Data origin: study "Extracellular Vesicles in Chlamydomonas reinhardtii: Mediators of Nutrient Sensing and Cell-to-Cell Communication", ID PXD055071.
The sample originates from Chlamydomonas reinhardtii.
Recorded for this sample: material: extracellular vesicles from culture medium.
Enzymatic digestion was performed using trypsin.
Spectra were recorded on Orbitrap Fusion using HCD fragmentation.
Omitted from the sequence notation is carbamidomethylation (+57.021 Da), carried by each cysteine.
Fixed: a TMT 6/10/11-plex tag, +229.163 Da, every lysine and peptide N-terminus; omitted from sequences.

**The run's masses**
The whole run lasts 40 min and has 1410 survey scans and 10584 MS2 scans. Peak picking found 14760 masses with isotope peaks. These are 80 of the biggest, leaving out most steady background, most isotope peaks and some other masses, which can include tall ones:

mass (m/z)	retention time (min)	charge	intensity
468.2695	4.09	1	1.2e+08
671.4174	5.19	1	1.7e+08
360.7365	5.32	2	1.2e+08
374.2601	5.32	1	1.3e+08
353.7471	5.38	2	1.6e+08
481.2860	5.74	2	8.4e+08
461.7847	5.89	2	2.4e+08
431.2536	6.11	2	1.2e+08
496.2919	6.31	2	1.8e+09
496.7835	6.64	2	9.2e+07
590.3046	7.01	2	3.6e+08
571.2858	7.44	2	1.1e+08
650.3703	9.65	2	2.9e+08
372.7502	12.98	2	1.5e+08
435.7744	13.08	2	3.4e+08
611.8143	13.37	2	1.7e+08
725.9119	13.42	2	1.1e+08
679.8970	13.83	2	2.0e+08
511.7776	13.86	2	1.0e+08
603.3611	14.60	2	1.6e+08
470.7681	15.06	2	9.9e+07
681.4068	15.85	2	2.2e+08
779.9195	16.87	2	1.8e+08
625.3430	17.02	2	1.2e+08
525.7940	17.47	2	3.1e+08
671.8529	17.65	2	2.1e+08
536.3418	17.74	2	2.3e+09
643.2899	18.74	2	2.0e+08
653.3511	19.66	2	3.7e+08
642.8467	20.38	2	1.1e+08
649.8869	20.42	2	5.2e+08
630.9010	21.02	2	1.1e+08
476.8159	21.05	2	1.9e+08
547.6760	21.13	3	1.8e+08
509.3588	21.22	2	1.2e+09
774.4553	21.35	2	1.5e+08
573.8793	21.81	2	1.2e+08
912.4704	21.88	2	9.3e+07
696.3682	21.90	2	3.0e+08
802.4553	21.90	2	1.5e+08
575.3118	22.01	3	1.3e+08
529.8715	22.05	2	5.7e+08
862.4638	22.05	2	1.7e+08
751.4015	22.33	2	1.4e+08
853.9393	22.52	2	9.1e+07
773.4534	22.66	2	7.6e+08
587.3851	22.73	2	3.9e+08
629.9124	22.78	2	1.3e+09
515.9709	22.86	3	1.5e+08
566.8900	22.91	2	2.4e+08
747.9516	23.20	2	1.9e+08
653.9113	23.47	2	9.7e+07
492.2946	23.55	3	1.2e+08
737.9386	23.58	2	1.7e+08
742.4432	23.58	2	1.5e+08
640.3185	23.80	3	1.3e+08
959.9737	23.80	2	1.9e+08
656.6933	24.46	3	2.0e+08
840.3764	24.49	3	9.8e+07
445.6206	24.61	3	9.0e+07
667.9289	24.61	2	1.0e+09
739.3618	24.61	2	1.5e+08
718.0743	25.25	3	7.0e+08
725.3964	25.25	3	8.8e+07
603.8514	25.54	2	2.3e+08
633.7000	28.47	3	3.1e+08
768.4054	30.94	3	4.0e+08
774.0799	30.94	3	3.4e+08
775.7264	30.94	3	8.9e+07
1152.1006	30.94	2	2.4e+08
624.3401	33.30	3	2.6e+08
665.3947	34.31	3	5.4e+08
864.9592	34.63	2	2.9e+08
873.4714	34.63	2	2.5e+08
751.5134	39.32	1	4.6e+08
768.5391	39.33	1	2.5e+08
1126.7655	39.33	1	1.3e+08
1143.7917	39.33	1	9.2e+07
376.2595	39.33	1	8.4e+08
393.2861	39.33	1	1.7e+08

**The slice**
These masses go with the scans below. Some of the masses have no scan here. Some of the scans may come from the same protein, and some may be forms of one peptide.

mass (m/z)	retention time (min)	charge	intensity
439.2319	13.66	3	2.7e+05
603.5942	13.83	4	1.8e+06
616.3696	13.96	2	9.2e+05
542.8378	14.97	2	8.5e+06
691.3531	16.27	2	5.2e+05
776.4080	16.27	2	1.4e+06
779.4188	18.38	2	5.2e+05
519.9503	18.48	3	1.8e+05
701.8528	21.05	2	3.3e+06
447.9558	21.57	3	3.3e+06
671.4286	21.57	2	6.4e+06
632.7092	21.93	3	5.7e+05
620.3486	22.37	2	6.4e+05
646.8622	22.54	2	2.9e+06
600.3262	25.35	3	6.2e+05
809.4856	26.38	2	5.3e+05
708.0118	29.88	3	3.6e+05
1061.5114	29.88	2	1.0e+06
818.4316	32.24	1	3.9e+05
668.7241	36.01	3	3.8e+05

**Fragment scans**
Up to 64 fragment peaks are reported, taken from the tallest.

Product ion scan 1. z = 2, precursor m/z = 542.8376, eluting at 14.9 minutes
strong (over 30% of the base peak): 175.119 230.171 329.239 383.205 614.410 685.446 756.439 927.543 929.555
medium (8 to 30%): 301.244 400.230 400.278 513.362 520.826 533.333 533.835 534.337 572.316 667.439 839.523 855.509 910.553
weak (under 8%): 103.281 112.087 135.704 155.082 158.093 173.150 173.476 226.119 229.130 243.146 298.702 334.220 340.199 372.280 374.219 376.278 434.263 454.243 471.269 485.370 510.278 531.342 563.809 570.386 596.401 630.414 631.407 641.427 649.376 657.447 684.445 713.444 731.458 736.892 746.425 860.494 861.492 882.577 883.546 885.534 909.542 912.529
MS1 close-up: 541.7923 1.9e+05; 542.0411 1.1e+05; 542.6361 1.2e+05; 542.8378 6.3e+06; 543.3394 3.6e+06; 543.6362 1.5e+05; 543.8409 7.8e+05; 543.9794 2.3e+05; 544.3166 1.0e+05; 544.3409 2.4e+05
Marked peaks: y1 (175.12), y4 (400.23), y5 (471.27), y6 (572.32), y8 (756.44), b1 (329.24), b2 (400.28), b3 (513.36), b4 (614.41), b5 (685.45), b7 (839.52), b8 (910.55), y1-NH3 (158.09), y2-NH3 (229.13), y4-NH3 (383.21), y5-NH3 (454.24), b4-H2O (596.40), b5-H2O (667.44), a1 (301.24), a2 (372.28), a3 (485.37), a5 (657.45), p-H2O^2 (533.84), internal-PG (155.08), internal-APG (226.12), R-NH3 immonium (112.09), intact tag (230.17), p-H2O^2 iso1 (534.34)
Proposed peptides:
#1 VALTAPGAR, very strong, 99%

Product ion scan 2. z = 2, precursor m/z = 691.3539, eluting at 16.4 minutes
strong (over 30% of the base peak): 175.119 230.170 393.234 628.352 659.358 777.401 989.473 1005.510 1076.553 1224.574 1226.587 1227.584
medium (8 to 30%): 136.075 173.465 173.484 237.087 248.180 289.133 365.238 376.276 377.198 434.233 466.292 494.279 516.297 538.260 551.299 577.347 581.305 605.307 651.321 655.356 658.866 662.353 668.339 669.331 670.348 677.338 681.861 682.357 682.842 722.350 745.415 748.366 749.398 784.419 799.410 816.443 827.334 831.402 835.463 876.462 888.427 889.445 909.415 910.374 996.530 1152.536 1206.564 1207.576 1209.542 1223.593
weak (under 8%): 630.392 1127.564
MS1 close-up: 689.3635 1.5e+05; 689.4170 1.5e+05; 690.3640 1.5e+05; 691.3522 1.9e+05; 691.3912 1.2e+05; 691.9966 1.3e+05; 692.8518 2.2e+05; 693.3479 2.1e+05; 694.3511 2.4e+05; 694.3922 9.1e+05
Marked peaks: y1 (175.12), y3 (377.20), y5 (605.31), y7 (831.40), y8 (888.43), y9 (989.47), b1 (393.23), b2 (494.28), b3 (551.30), b5 (777.40), b6 (876.46), b7 (1005.51), b8 (1076.55), b9 (1207.58), y2-NH3 (289.13), a1 (365.24), a2 (466.29), p-H2O^2 (682.36), p-NH3^2 (682.84), Y immonium (136.08), intact tag (230.17)
Proposed peptides:
#1 YTGPEVEAMR, very strong, 99%

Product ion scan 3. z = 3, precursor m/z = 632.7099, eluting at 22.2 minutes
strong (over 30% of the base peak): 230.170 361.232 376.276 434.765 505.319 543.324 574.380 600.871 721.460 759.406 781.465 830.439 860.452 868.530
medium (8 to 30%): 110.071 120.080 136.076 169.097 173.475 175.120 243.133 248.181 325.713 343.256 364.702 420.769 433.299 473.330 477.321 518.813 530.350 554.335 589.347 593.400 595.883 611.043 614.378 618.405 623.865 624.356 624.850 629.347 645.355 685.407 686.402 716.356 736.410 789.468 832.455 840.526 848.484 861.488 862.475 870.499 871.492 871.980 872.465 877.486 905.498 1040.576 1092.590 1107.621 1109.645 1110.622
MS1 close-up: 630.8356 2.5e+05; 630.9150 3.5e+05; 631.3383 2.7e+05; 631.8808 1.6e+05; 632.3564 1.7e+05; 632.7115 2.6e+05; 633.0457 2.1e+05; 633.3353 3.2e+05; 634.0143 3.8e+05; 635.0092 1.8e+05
Marked peaks: y1 (376.28), y2 (477.32), y3 (574.38), y5 (789.47), y10^2 (623.87), b1 (343.26), b3 (593.40), b4^2 (325.71), b5 (721.46), b5^2 (361.23), b6 (868.53), b6^2 (434.77), b8^2 (518.81), b9^2 (554.34), y4-NH3 (685.41), H immonium (110.07), F immonium (120.08), intact tag (230.17)
Proposed peptides:
#1 LLHGAFPAASQPTK, very strong, 99%

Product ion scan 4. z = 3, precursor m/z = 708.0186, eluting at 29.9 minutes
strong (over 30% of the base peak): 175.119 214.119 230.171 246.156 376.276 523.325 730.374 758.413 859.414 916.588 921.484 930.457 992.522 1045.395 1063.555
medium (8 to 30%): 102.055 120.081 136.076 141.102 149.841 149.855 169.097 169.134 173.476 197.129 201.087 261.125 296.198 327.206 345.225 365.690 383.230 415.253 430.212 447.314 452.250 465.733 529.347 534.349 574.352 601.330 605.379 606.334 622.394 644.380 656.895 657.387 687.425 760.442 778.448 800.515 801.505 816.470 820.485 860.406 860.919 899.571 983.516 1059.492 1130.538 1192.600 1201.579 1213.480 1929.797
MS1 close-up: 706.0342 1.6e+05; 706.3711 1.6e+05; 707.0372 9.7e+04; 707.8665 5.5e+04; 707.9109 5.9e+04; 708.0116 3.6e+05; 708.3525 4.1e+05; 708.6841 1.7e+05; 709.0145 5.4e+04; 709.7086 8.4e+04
Marked peaks: y1 (175.12), y3 (345.23), y5 (529.35), y6 (644.38), y7 (758.41), y8 (921.48), y9 (992.52), y10 (1063.56), y11 (1192.60), b2 (415.25), b3 (601.33), b4 (730.37), b5 (859.41), b6 (930.46), b7 (1059.49), b8 (1130.54), b9 (1201.58), E immonium (102.06), Y immonium (136.08), intact tag (230.17)
Proposed peptides:
#1 GQWEEAEAAYNDAIGLR, very strong, 99%

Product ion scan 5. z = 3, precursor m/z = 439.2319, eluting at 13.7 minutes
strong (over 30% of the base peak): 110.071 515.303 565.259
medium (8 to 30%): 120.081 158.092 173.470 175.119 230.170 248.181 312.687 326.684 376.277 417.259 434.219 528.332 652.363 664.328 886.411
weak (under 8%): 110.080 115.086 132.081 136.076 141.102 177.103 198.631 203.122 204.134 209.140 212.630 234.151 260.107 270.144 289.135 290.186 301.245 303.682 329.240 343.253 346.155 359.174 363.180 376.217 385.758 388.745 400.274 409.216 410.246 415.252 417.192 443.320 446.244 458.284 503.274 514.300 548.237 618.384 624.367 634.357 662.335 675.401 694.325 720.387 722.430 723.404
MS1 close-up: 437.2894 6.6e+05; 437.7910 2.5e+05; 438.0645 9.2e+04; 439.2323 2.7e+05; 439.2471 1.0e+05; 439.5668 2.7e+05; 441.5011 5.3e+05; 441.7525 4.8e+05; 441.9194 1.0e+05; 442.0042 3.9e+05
Marked peaks: y1 (175.12), y3 (363.18), y4 (434.22), y5 (565.26), y6 (664.33), b1 (329.24), b2 (400.27), b3 (515.30), b4 (652.36), b4^2 (326.68), b5^2 (376.22), y1-NH3 (158.09), y2-NH3 (289.14), y3-NH3 (346.16), y4-NH3 (417.19), y5-NH3 (548.24), b4-H2O (634.36), a1 (301.25), a4 (624.37), internal-MAG (260.11), internal-VMAG (359.17), H immonium (110.07), intact tag (230.17)
Proposed peptides:
#1 VADHVMAGMR, very strong, 99%

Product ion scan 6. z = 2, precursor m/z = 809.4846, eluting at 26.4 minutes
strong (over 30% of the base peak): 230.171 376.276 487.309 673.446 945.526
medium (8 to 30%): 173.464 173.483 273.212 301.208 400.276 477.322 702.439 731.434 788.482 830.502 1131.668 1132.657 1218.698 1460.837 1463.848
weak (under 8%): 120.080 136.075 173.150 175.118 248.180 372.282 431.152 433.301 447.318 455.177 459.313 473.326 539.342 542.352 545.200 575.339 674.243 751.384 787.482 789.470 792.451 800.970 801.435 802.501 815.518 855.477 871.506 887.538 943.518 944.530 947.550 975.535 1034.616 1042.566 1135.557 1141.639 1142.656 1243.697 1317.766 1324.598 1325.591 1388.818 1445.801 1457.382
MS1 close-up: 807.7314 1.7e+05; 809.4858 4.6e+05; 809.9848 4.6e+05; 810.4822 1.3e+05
Marked peaks: y1 (376.28), y2 (477.32), y4 (673.45), y5 (788.48), y6 (887.54), y7 (1034.62), y8 (1131.67), y9 (1218.70), y10 (1317.77), b1 (301.21), b2 (400.28), b3 (487.31), b5 (731.43), b6 (830.50), b7 (945.53), b8 (1042.57), b9 (1141.64), a1 (273.21), a2 (372.28), a3 (459.31), a6 (802.50), p-NH3^2 (800.97), F immonium (120.08), intact tag (230.17)
Proposed peptides:
#1 AVSPFVDPVTK, very strong, 99%

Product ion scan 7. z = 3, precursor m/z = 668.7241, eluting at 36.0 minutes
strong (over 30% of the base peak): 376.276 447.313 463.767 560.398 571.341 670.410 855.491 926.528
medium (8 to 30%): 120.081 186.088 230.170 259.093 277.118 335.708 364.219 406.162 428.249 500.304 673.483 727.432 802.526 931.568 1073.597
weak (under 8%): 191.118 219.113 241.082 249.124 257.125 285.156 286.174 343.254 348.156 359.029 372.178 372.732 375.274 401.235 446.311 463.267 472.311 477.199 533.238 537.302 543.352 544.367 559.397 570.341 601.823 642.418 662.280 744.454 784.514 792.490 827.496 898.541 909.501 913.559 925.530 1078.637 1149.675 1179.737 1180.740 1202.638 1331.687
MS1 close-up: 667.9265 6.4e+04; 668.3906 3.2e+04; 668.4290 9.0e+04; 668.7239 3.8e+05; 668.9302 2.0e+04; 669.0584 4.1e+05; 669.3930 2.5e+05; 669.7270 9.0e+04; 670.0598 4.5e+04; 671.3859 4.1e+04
Marked peaks: y1 (376.28), y2 (447.31), y3 (560.40), y4 (673.48), y5 (802.53), y6 (931.57), y7 (1078.64), y8 (1149.68), b2 (401.24), b3 (500.30), b4 (571.34), b5 (670.41), b6 (727.43), b7 (855.49), b8 (926.53), b9 (1073.60), b10 (1202.64), b11 (1331.69), y5-H2O (784.51), y6-H2O (913.56), b8-NH3 (909.50), a3 (472.31), a5 (642.42), a7 (827.50), internal-GQ (186.09), internal-AF-CO (191.12), internal-AF (219.11), internal-EE-H2O (241.08), internal-FE-CO (249.12), internal-GQA (257.13), internal-EE (259.09), internal-FE (277.12), internal-NVA (285.16), internal-AFE (348.16), internal-EEL (372.18), internal-FEE (406.16), internal-AFEE (477.20), F immonium (120.08), intact tag (230.17)
Proposed peptides:
#1 GNVAVGQAFEELLAK, very strong, 99%

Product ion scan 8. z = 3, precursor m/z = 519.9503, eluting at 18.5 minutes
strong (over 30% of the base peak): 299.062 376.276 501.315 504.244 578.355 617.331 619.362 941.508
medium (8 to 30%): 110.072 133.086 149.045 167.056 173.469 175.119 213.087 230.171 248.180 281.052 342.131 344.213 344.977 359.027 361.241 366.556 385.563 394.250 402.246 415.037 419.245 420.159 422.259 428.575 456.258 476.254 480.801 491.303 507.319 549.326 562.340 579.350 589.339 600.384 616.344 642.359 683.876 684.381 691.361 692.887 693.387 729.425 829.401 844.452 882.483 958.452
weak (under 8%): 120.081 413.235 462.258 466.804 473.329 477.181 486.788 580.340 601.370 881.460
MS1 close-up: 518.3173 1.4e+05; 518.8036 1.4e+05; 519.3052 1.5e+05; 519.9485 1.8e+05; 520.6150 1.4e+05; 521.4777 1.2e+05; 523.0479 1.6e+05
Marked peaks: y1 (175.12), y3 (402.25), y4 (501.32), y5 (600.38), y6 (729.43), y7 (844.45), y8 (941.51), b1 (344.21), b2 (504.24), b3 (617.33), b5 (829.40), b6 (958.45), a2 (476.25), a3 (589.34), internal-PDE (342.13), intact tag (230.17)
Proposed peptides:
#1 NCLPDEVVVQR, strong, 90%

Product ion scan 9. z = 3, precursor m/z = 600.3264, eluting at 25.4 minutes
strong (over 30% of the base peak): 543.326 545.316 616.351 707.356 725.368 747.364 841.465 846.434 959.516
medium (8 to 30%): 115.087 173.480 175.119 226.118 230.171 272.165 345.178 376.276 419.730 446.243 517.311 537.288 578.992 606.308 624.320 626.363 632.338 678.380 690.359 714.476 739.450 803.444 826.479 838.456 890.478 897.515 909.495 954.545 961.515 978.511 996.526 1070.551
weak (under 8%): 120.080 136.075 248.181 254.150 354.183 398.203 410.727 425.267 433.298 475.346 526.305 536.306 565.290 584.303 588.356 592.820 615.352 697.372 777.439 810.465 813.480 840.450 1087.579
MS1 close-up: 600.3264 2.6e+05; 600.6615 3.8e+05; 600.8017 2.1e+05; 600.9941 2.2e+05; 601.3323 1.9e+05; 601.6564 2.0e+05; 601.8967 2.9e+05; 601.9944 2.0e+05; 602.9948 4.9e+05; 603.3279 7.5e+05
Marked peaks: y1 (175.12), y5 (543.33), y5^2 (272.17), y6 (690.36), y7 (803.44), y8 (890.48), y9 (961.52), b3 (537.29), b4 (624.32), b5 (725.37), b6 (838.46), b7 (909.50), b8 (996.53), y6-CH4SO (626.36), y7-CH4SO (739.45), y8-CH4SO (826.48), y9-CH4SO (897.52), b4-H2O (606.31), b5-H2O (707.36), b8-H2O (978.51), a5 (697.37), p-CH4SO^3 (578.99), Y immonium (136.08), intact tag (230.17)
Proposed peptides:
#1 SGYSTLASLM[+15.9949]PSIAR, very strong, 99%

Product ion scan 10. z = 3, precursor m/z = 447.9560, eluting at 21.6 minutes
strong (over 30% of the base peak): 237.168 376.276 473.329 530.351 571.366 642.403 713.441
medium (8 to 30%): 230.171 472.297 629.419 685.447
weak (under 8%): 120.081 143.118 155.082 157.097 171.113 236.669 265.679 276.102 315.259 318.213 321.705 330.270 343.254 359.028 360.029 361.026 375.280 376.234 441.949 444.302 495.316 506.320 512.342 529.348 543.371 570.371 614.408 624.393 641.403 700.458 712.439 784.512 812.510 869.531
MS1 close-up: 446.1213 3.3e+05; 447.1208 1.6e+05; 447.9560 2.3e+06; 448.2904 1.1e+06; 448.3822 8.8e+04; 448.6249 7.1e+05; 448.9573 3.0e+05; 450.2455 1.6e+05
Marked peaks: y1 (376.28), y2 (473.33), y2^2 (237.17), y3 (530.35), y3^2 (265.68), y4 (629.42), y5 (700.46), b1 (343.25), b2 (472.30), b3 (571.37), b4 (642.40), b5 (713.44), b6 (812.51), b7 (869.53), y3-H2O (512.34), b4-H2O (624.39), a1 (315.26), a2 (444.30), a3 (543.37), a4 (614.41), a5 (685.45), a6 (784.51), p-H2O^3 (441.95), internal-VA-CO (143.12), internal-GP (155.08), internal-VG (157.10), internal-VA (171.11), intact tag (230.17)
Proposed peptides:
#1 IEVAAVGPK, very strong, 99%

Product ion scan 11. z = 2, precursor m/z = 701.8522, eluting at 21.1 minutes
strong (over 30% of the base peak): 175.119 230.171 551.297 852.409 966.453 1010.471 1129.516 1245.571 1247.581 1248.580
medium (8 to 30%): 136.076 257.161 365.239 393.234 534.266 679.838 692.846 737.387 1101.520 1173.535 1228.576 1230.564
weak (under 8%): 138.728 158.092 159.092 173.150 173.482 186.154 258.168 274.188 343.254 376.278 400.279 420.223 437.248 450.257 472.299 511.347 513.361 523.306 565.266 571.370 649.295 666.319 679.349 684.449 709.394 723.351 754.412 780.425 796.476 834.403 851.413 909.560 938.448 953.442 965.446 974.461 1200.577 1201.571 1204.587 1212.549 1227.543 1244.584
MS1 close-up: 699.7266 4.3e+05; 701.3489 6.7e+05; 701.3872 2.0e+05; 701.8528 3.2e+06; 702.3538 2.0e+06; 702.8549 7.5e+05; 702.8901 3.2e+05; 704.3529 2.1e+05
Marked peaks: y1 (175.12), y2 (274.19), y3 (437.25), y5 (666.32), y7 (953.44), y8 (1010.47), b1 (393.23), b2 (450.26), b3 (551.30), b4 (737.39), b5 (852.41), b6 (966.45), b7 (1129.52), b8 (1228.58), y1-NH3 (158.09), y2-NH3 (257.16), y3-NH3 (420.22), y4-NH3 (534.27), y5-NH3 (649.30), b5-H2O (834.40), a1 (365.24), a3 (523.31), a7 (1101.52), p-H2O^2 (692.85), Y immonium (136.08), W immonium (159.09), intact tag (230.17)
Proposed peptides:
#1 YGTWDNYVR, very strong, 99%

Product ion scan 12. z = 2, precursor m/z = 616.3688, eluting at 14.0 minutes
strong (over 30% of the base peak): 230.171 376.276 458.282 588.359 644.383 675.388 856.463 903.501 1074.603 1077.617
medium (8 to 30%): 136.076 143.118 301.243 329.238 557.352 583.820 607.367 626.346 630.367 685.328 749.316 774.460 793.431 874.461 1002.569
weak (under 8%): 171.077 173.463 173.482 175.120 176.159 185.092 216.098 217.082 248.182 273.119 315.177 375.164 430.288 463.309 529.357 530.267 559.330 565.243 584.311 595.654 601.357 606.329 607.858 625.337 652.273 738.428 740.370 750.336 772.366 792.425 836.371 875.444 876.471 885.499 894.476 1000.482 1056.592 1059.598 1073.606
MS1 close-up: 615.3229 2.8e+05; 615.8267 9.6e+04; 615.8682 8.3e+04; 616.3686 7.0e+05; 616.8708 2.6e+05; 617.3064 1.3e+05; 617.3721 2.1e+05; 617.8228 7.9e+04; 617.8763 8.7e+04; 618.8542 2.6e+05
Marked peaks: y1 (376.28), y3 (588.36), y4 (675.39), y5 (774.46), y6 (903.50), b1 (329.24), b2 (458.28), b3 (557.35), b4 (644.38), b6 (856.46), y6-H2O (885.50), a1 (301.24), a2 (430.29), a3 (529.36), p-H2O^2 (607.37), p-NH3^2 (607.86), internal-SP (185.09), intact tag (230.17)
Proposed peptides:
#1 VEVSPDK, very strong, 98%

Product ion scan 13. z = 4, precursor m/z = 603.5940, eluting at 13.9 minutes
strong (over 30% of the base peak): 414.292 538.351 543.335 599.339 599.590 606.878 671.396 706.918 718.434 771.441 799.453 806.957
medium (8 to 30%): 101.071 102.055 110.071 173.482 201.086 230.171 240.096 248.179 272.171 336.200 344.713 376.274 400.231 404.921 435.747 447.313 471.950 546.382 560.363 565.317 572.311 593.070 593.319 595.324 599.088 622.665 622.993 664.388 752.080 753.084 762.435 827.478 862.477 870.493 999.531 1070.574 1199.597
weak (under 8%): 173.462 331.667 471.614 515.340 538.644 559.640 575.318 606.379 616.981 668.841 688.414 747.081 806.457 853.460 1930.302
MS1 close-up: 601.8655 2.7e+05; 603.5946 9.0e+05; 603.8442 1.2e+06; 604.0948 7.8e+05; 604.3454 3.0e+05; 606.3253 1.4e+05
Marked peaks: y1 (376.27), y2 (447.31), y3 (546.38), y5 (718.43), y6^2 (538.35), y7^2 (606.88), y7^3 (404.92), y9^2 (706.92), y9^3 (471.61), y10^2 (771.44), y11^2 (806.96), b2 (414.29), b3 (543.34), b4 (671.40), b5 (799.45), b6 (870.49), b7 (999.53), b8 (1070.57), b10^2 (668.84), b11^3 (565.32), b13^3 (622.67), y10-H2O^2 (762.44), y12-NH3^2 (862.48), b6-NH3 (853.46), a3 (515.34), p-H2O^4 (599.09), p-NH3^4 (599.34), internal-AE (201.09), Q immonium (101.07), E immonium (102.06), H immonium (110.07), intact tag (230.17), y9^3 iso1 (471.95), p-NH3^4 iso1 (599.59)
Proposed peptides:
#1 ALEQQAEAEHKGDVAK, very strong, 99%

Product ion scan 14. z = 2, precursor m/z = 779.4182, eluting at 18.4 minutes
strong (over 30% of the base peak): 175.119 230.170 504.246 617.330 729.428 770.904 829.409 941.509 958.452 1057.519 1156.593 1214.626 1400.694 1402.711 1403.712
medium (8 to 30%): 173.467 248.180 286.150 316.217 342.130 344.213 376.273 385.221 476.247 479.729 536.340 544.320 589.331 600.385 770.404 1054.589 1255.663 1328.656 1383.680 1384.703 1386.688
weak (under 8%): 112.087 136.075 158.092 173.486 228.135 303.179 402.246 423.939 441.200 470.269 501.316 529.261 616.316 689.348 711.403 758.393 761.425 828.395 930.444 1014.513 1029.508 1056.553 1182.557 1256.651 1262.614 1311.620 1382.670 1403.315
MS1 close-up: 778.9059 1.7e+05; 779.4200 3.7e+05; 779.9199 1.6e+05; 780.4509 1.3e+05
Same neutral mass as scan 8, in a different charge state and at about the same time. Shared peaks include scan 8's b5, b6, y1, y3, y4, y5, y6 and y8.
Marked peaks: y1 (175.12), y2 (303.18), y3 (402.25), y4 (501.32), y5 (600.39), y6 (729.43), y8 (941.51), y9 (1054.59), y10 (1214.63), b1 (344.21), b2 (504.25), b3 (617.33), b5 (829.41), b6 (958.45), b7 (1057.52), b8 (1156.59), b9 (1255.66), y1-NH3 (158.09), y2-NH3 (286.15), y3-NH3 (385.22), a1 (316.22), a2 (476.25), a3 (589.33), p-NH3^2 (770.90), internal-VQ (228.14), internal-PDE (342.13), internal-PDEV (441.20), R-NH3 immonium (112.09), intact tag (230.17)
Proposed peptides:
#1 NCLPDEVVVQR, very strong, 99%

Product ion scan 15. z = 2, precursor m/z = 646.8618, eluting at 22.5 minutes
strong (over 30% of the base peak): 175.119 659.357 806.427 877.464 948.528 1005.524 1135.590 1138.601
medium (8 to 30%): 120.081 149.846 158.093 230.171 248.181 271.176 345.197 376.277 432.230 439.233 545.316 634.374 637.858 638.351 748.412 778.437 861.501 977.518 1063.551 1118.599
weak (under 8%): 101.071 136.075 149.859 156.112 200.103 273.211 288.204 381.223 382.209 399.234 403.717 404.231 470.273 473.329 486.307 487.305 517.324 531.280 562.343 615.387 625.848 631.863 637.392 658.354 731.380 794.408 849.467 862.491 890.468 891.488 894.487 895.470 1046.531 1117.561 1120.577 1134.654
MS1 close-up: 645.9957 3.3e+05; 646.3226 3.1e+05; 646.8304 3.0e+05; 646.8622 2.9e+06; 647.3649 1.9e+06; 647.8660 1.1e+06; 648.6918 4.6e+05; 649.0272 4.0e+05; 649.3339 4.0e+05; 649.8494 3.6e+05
Marked peaks: y1 (175.12), y2 (288.20), y4 (487.31), y5 (634.37), y6 (748.41), y7 (861.50), y8 (948.53), b1 (345.20), b2 (432.23), b3 (545.32), b4 (659.36), b5 (806.43), b6 (877.46), b7 (1005.52), b8 (1118.60), y1-NH3 (158.09), y2-NH3 (271.18), y3-NH3 (399.23), y4-NH3 (470.27), y6-NH3 (731.38), a2 (404.23), a3 (517.32), a5 (778.44), a6 (849.47), p-H2O^2 (637.86), p-NH3^2 (638.35), internal-AQ (200.10), Q immonium (101.07), F immonium (120.08), intact tag (230.17)
Proposed peptides:
#1 DSINFAQLR, very strong, 99%

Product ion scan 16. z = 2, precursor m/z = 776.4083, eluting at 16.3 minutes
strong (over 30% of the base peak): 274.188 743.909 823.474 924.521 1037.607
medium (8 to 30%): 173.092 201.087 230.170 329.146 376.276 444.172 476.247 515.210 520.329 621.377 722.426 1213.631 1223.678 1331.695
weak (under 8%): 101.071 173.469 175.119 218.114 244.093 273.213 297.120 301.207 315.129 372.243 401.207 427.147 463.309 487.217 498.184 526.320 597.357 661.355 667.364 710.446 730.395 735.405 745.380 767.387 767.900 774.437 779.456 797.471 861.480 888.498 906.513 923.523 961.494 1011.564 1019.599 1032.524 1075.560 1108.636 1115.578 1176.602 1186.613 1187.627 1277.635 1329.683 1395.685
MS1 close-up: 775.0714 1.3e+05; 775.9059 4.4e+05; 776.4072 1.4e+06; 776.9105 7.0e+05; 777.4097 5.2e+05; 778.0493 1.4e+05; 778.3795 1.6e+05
Marked peaks: y1 (175.12), y2 (274.19), y4 (476.25), y9 (961.49), y10 (1032.52), b1 (301.21), b2 (372.24), b5 (661.36), b6 (774.44), b9 (1075.56), b11 (1277.64), y12-CH4SO (1186.61), b4-CH4SO (526.32), b5-CH4SO (597.36), b7-CH4SO (797.47), b9-CH4SO (1011.56), b11-CH4SO (1213.63), a1 (273.21), p-CH4SO^2 (743.91), p-NH3^2 (767.39), intact tag (230.17)
Proposed peptides:
#1 AAM[+15.9949]AALSVDSDVR picked at isotope +1, strong, 90%

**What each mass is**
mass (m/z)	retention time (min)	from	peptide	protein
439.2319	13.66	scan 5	VADHVMAGMR	FOX1
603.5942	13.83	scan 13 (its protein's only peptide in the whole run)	ALEQQAEAEHKGDVAK	MSD2 (rests on one peptide)
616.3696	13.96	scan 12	VEVSPDK	Protein kinase domain-containing protein (A0A2K3DVW7)
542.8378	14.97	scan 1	VALTAPGAR	SAM domain-containing protein (A0A2K3CW66)
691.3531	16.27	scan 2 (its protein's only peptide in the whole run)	YTGPEVEAMR	Uncharacterized protein (A8I274) (rests on one peptide)
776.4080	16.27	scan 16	AAM[+15.9949]AALSVDSDVR picked at isotope +1	SAM domain-containing protein (A0A2K3CW66)
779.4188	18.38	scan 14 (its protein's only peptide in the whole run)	NCLPDEVVVQR	EIF6 (rests on one peptide)
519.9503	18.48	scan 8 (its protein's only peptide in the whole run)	NCLPDEVVVQR	EIF6 (rests on one peptide)
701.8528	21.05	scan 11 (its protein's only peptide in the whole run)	YGTWDNYVR	Uncharacterized protein (A0A2K3D5Y3) (rests on one peptide)
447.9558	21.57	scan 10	IEVAAVGPK	SAM domain-containing protein (A0A2K3CW66)
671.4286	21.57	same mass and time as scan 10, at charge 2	IEVAAVGPK	SAM domain-containing protein (A0A2K3CW66)
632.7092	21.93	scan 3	LLHGAFPAASQPTK	Clathrin adaptor alpha/beta/gamma-adaptin appendage Ig-like subdomain domain-containing protein (A0A2K3D282)
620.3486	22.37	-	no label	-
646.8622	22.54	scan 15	DSINFAQLR	Protein kinase domain-containing protein (A0A2K3DVW7)
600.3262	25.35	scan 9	SGYSTLASLM[+15.9949]PSIAR	FOX1
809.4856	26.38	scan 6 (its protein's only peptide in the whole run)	AVSPFVDPVTK	Uncharacterized protein (A8J5U5) (rests on one peptide)
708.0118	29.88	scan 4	GQWEEAEAAYNDAIGLR	SAM domain-containing protein (A0A2K3CW66)
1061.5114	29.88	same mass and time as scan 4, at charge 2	GQWEEAEAAYNDAIGLR	SAM domain-containing protein (A0A2K3CW66)
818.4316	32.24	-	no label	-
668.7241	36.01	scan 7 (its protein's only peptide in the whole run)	GNVAVGQAFEELLAK	Uncharacterized protein (A8J7A7) (rests on one peptide)

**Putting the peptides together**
- Scans 1, 4, 10 and 16: 4 peptides of SAM domain-containing protein (CHLRE_16g687966v5, A0A2K3CW66). These scans cover residues 218-226, 339-351, 704-712 and 1122-1138 of its 1307 residues.
- Scans 5 and 9: 2 peptides of Ferroxidase-like protein (FOX1, Q8LL91). These scans cover residues 775-784 and 1093-1107 of its 1142 residues.
- Scans 12 and 15: 2 peptides of Protein kinase domain-containing protein (CHLRE_03g154250v5, A0A2K3DVW7). These scans cover residues 40-46 and 309-317 of its 1079 residues.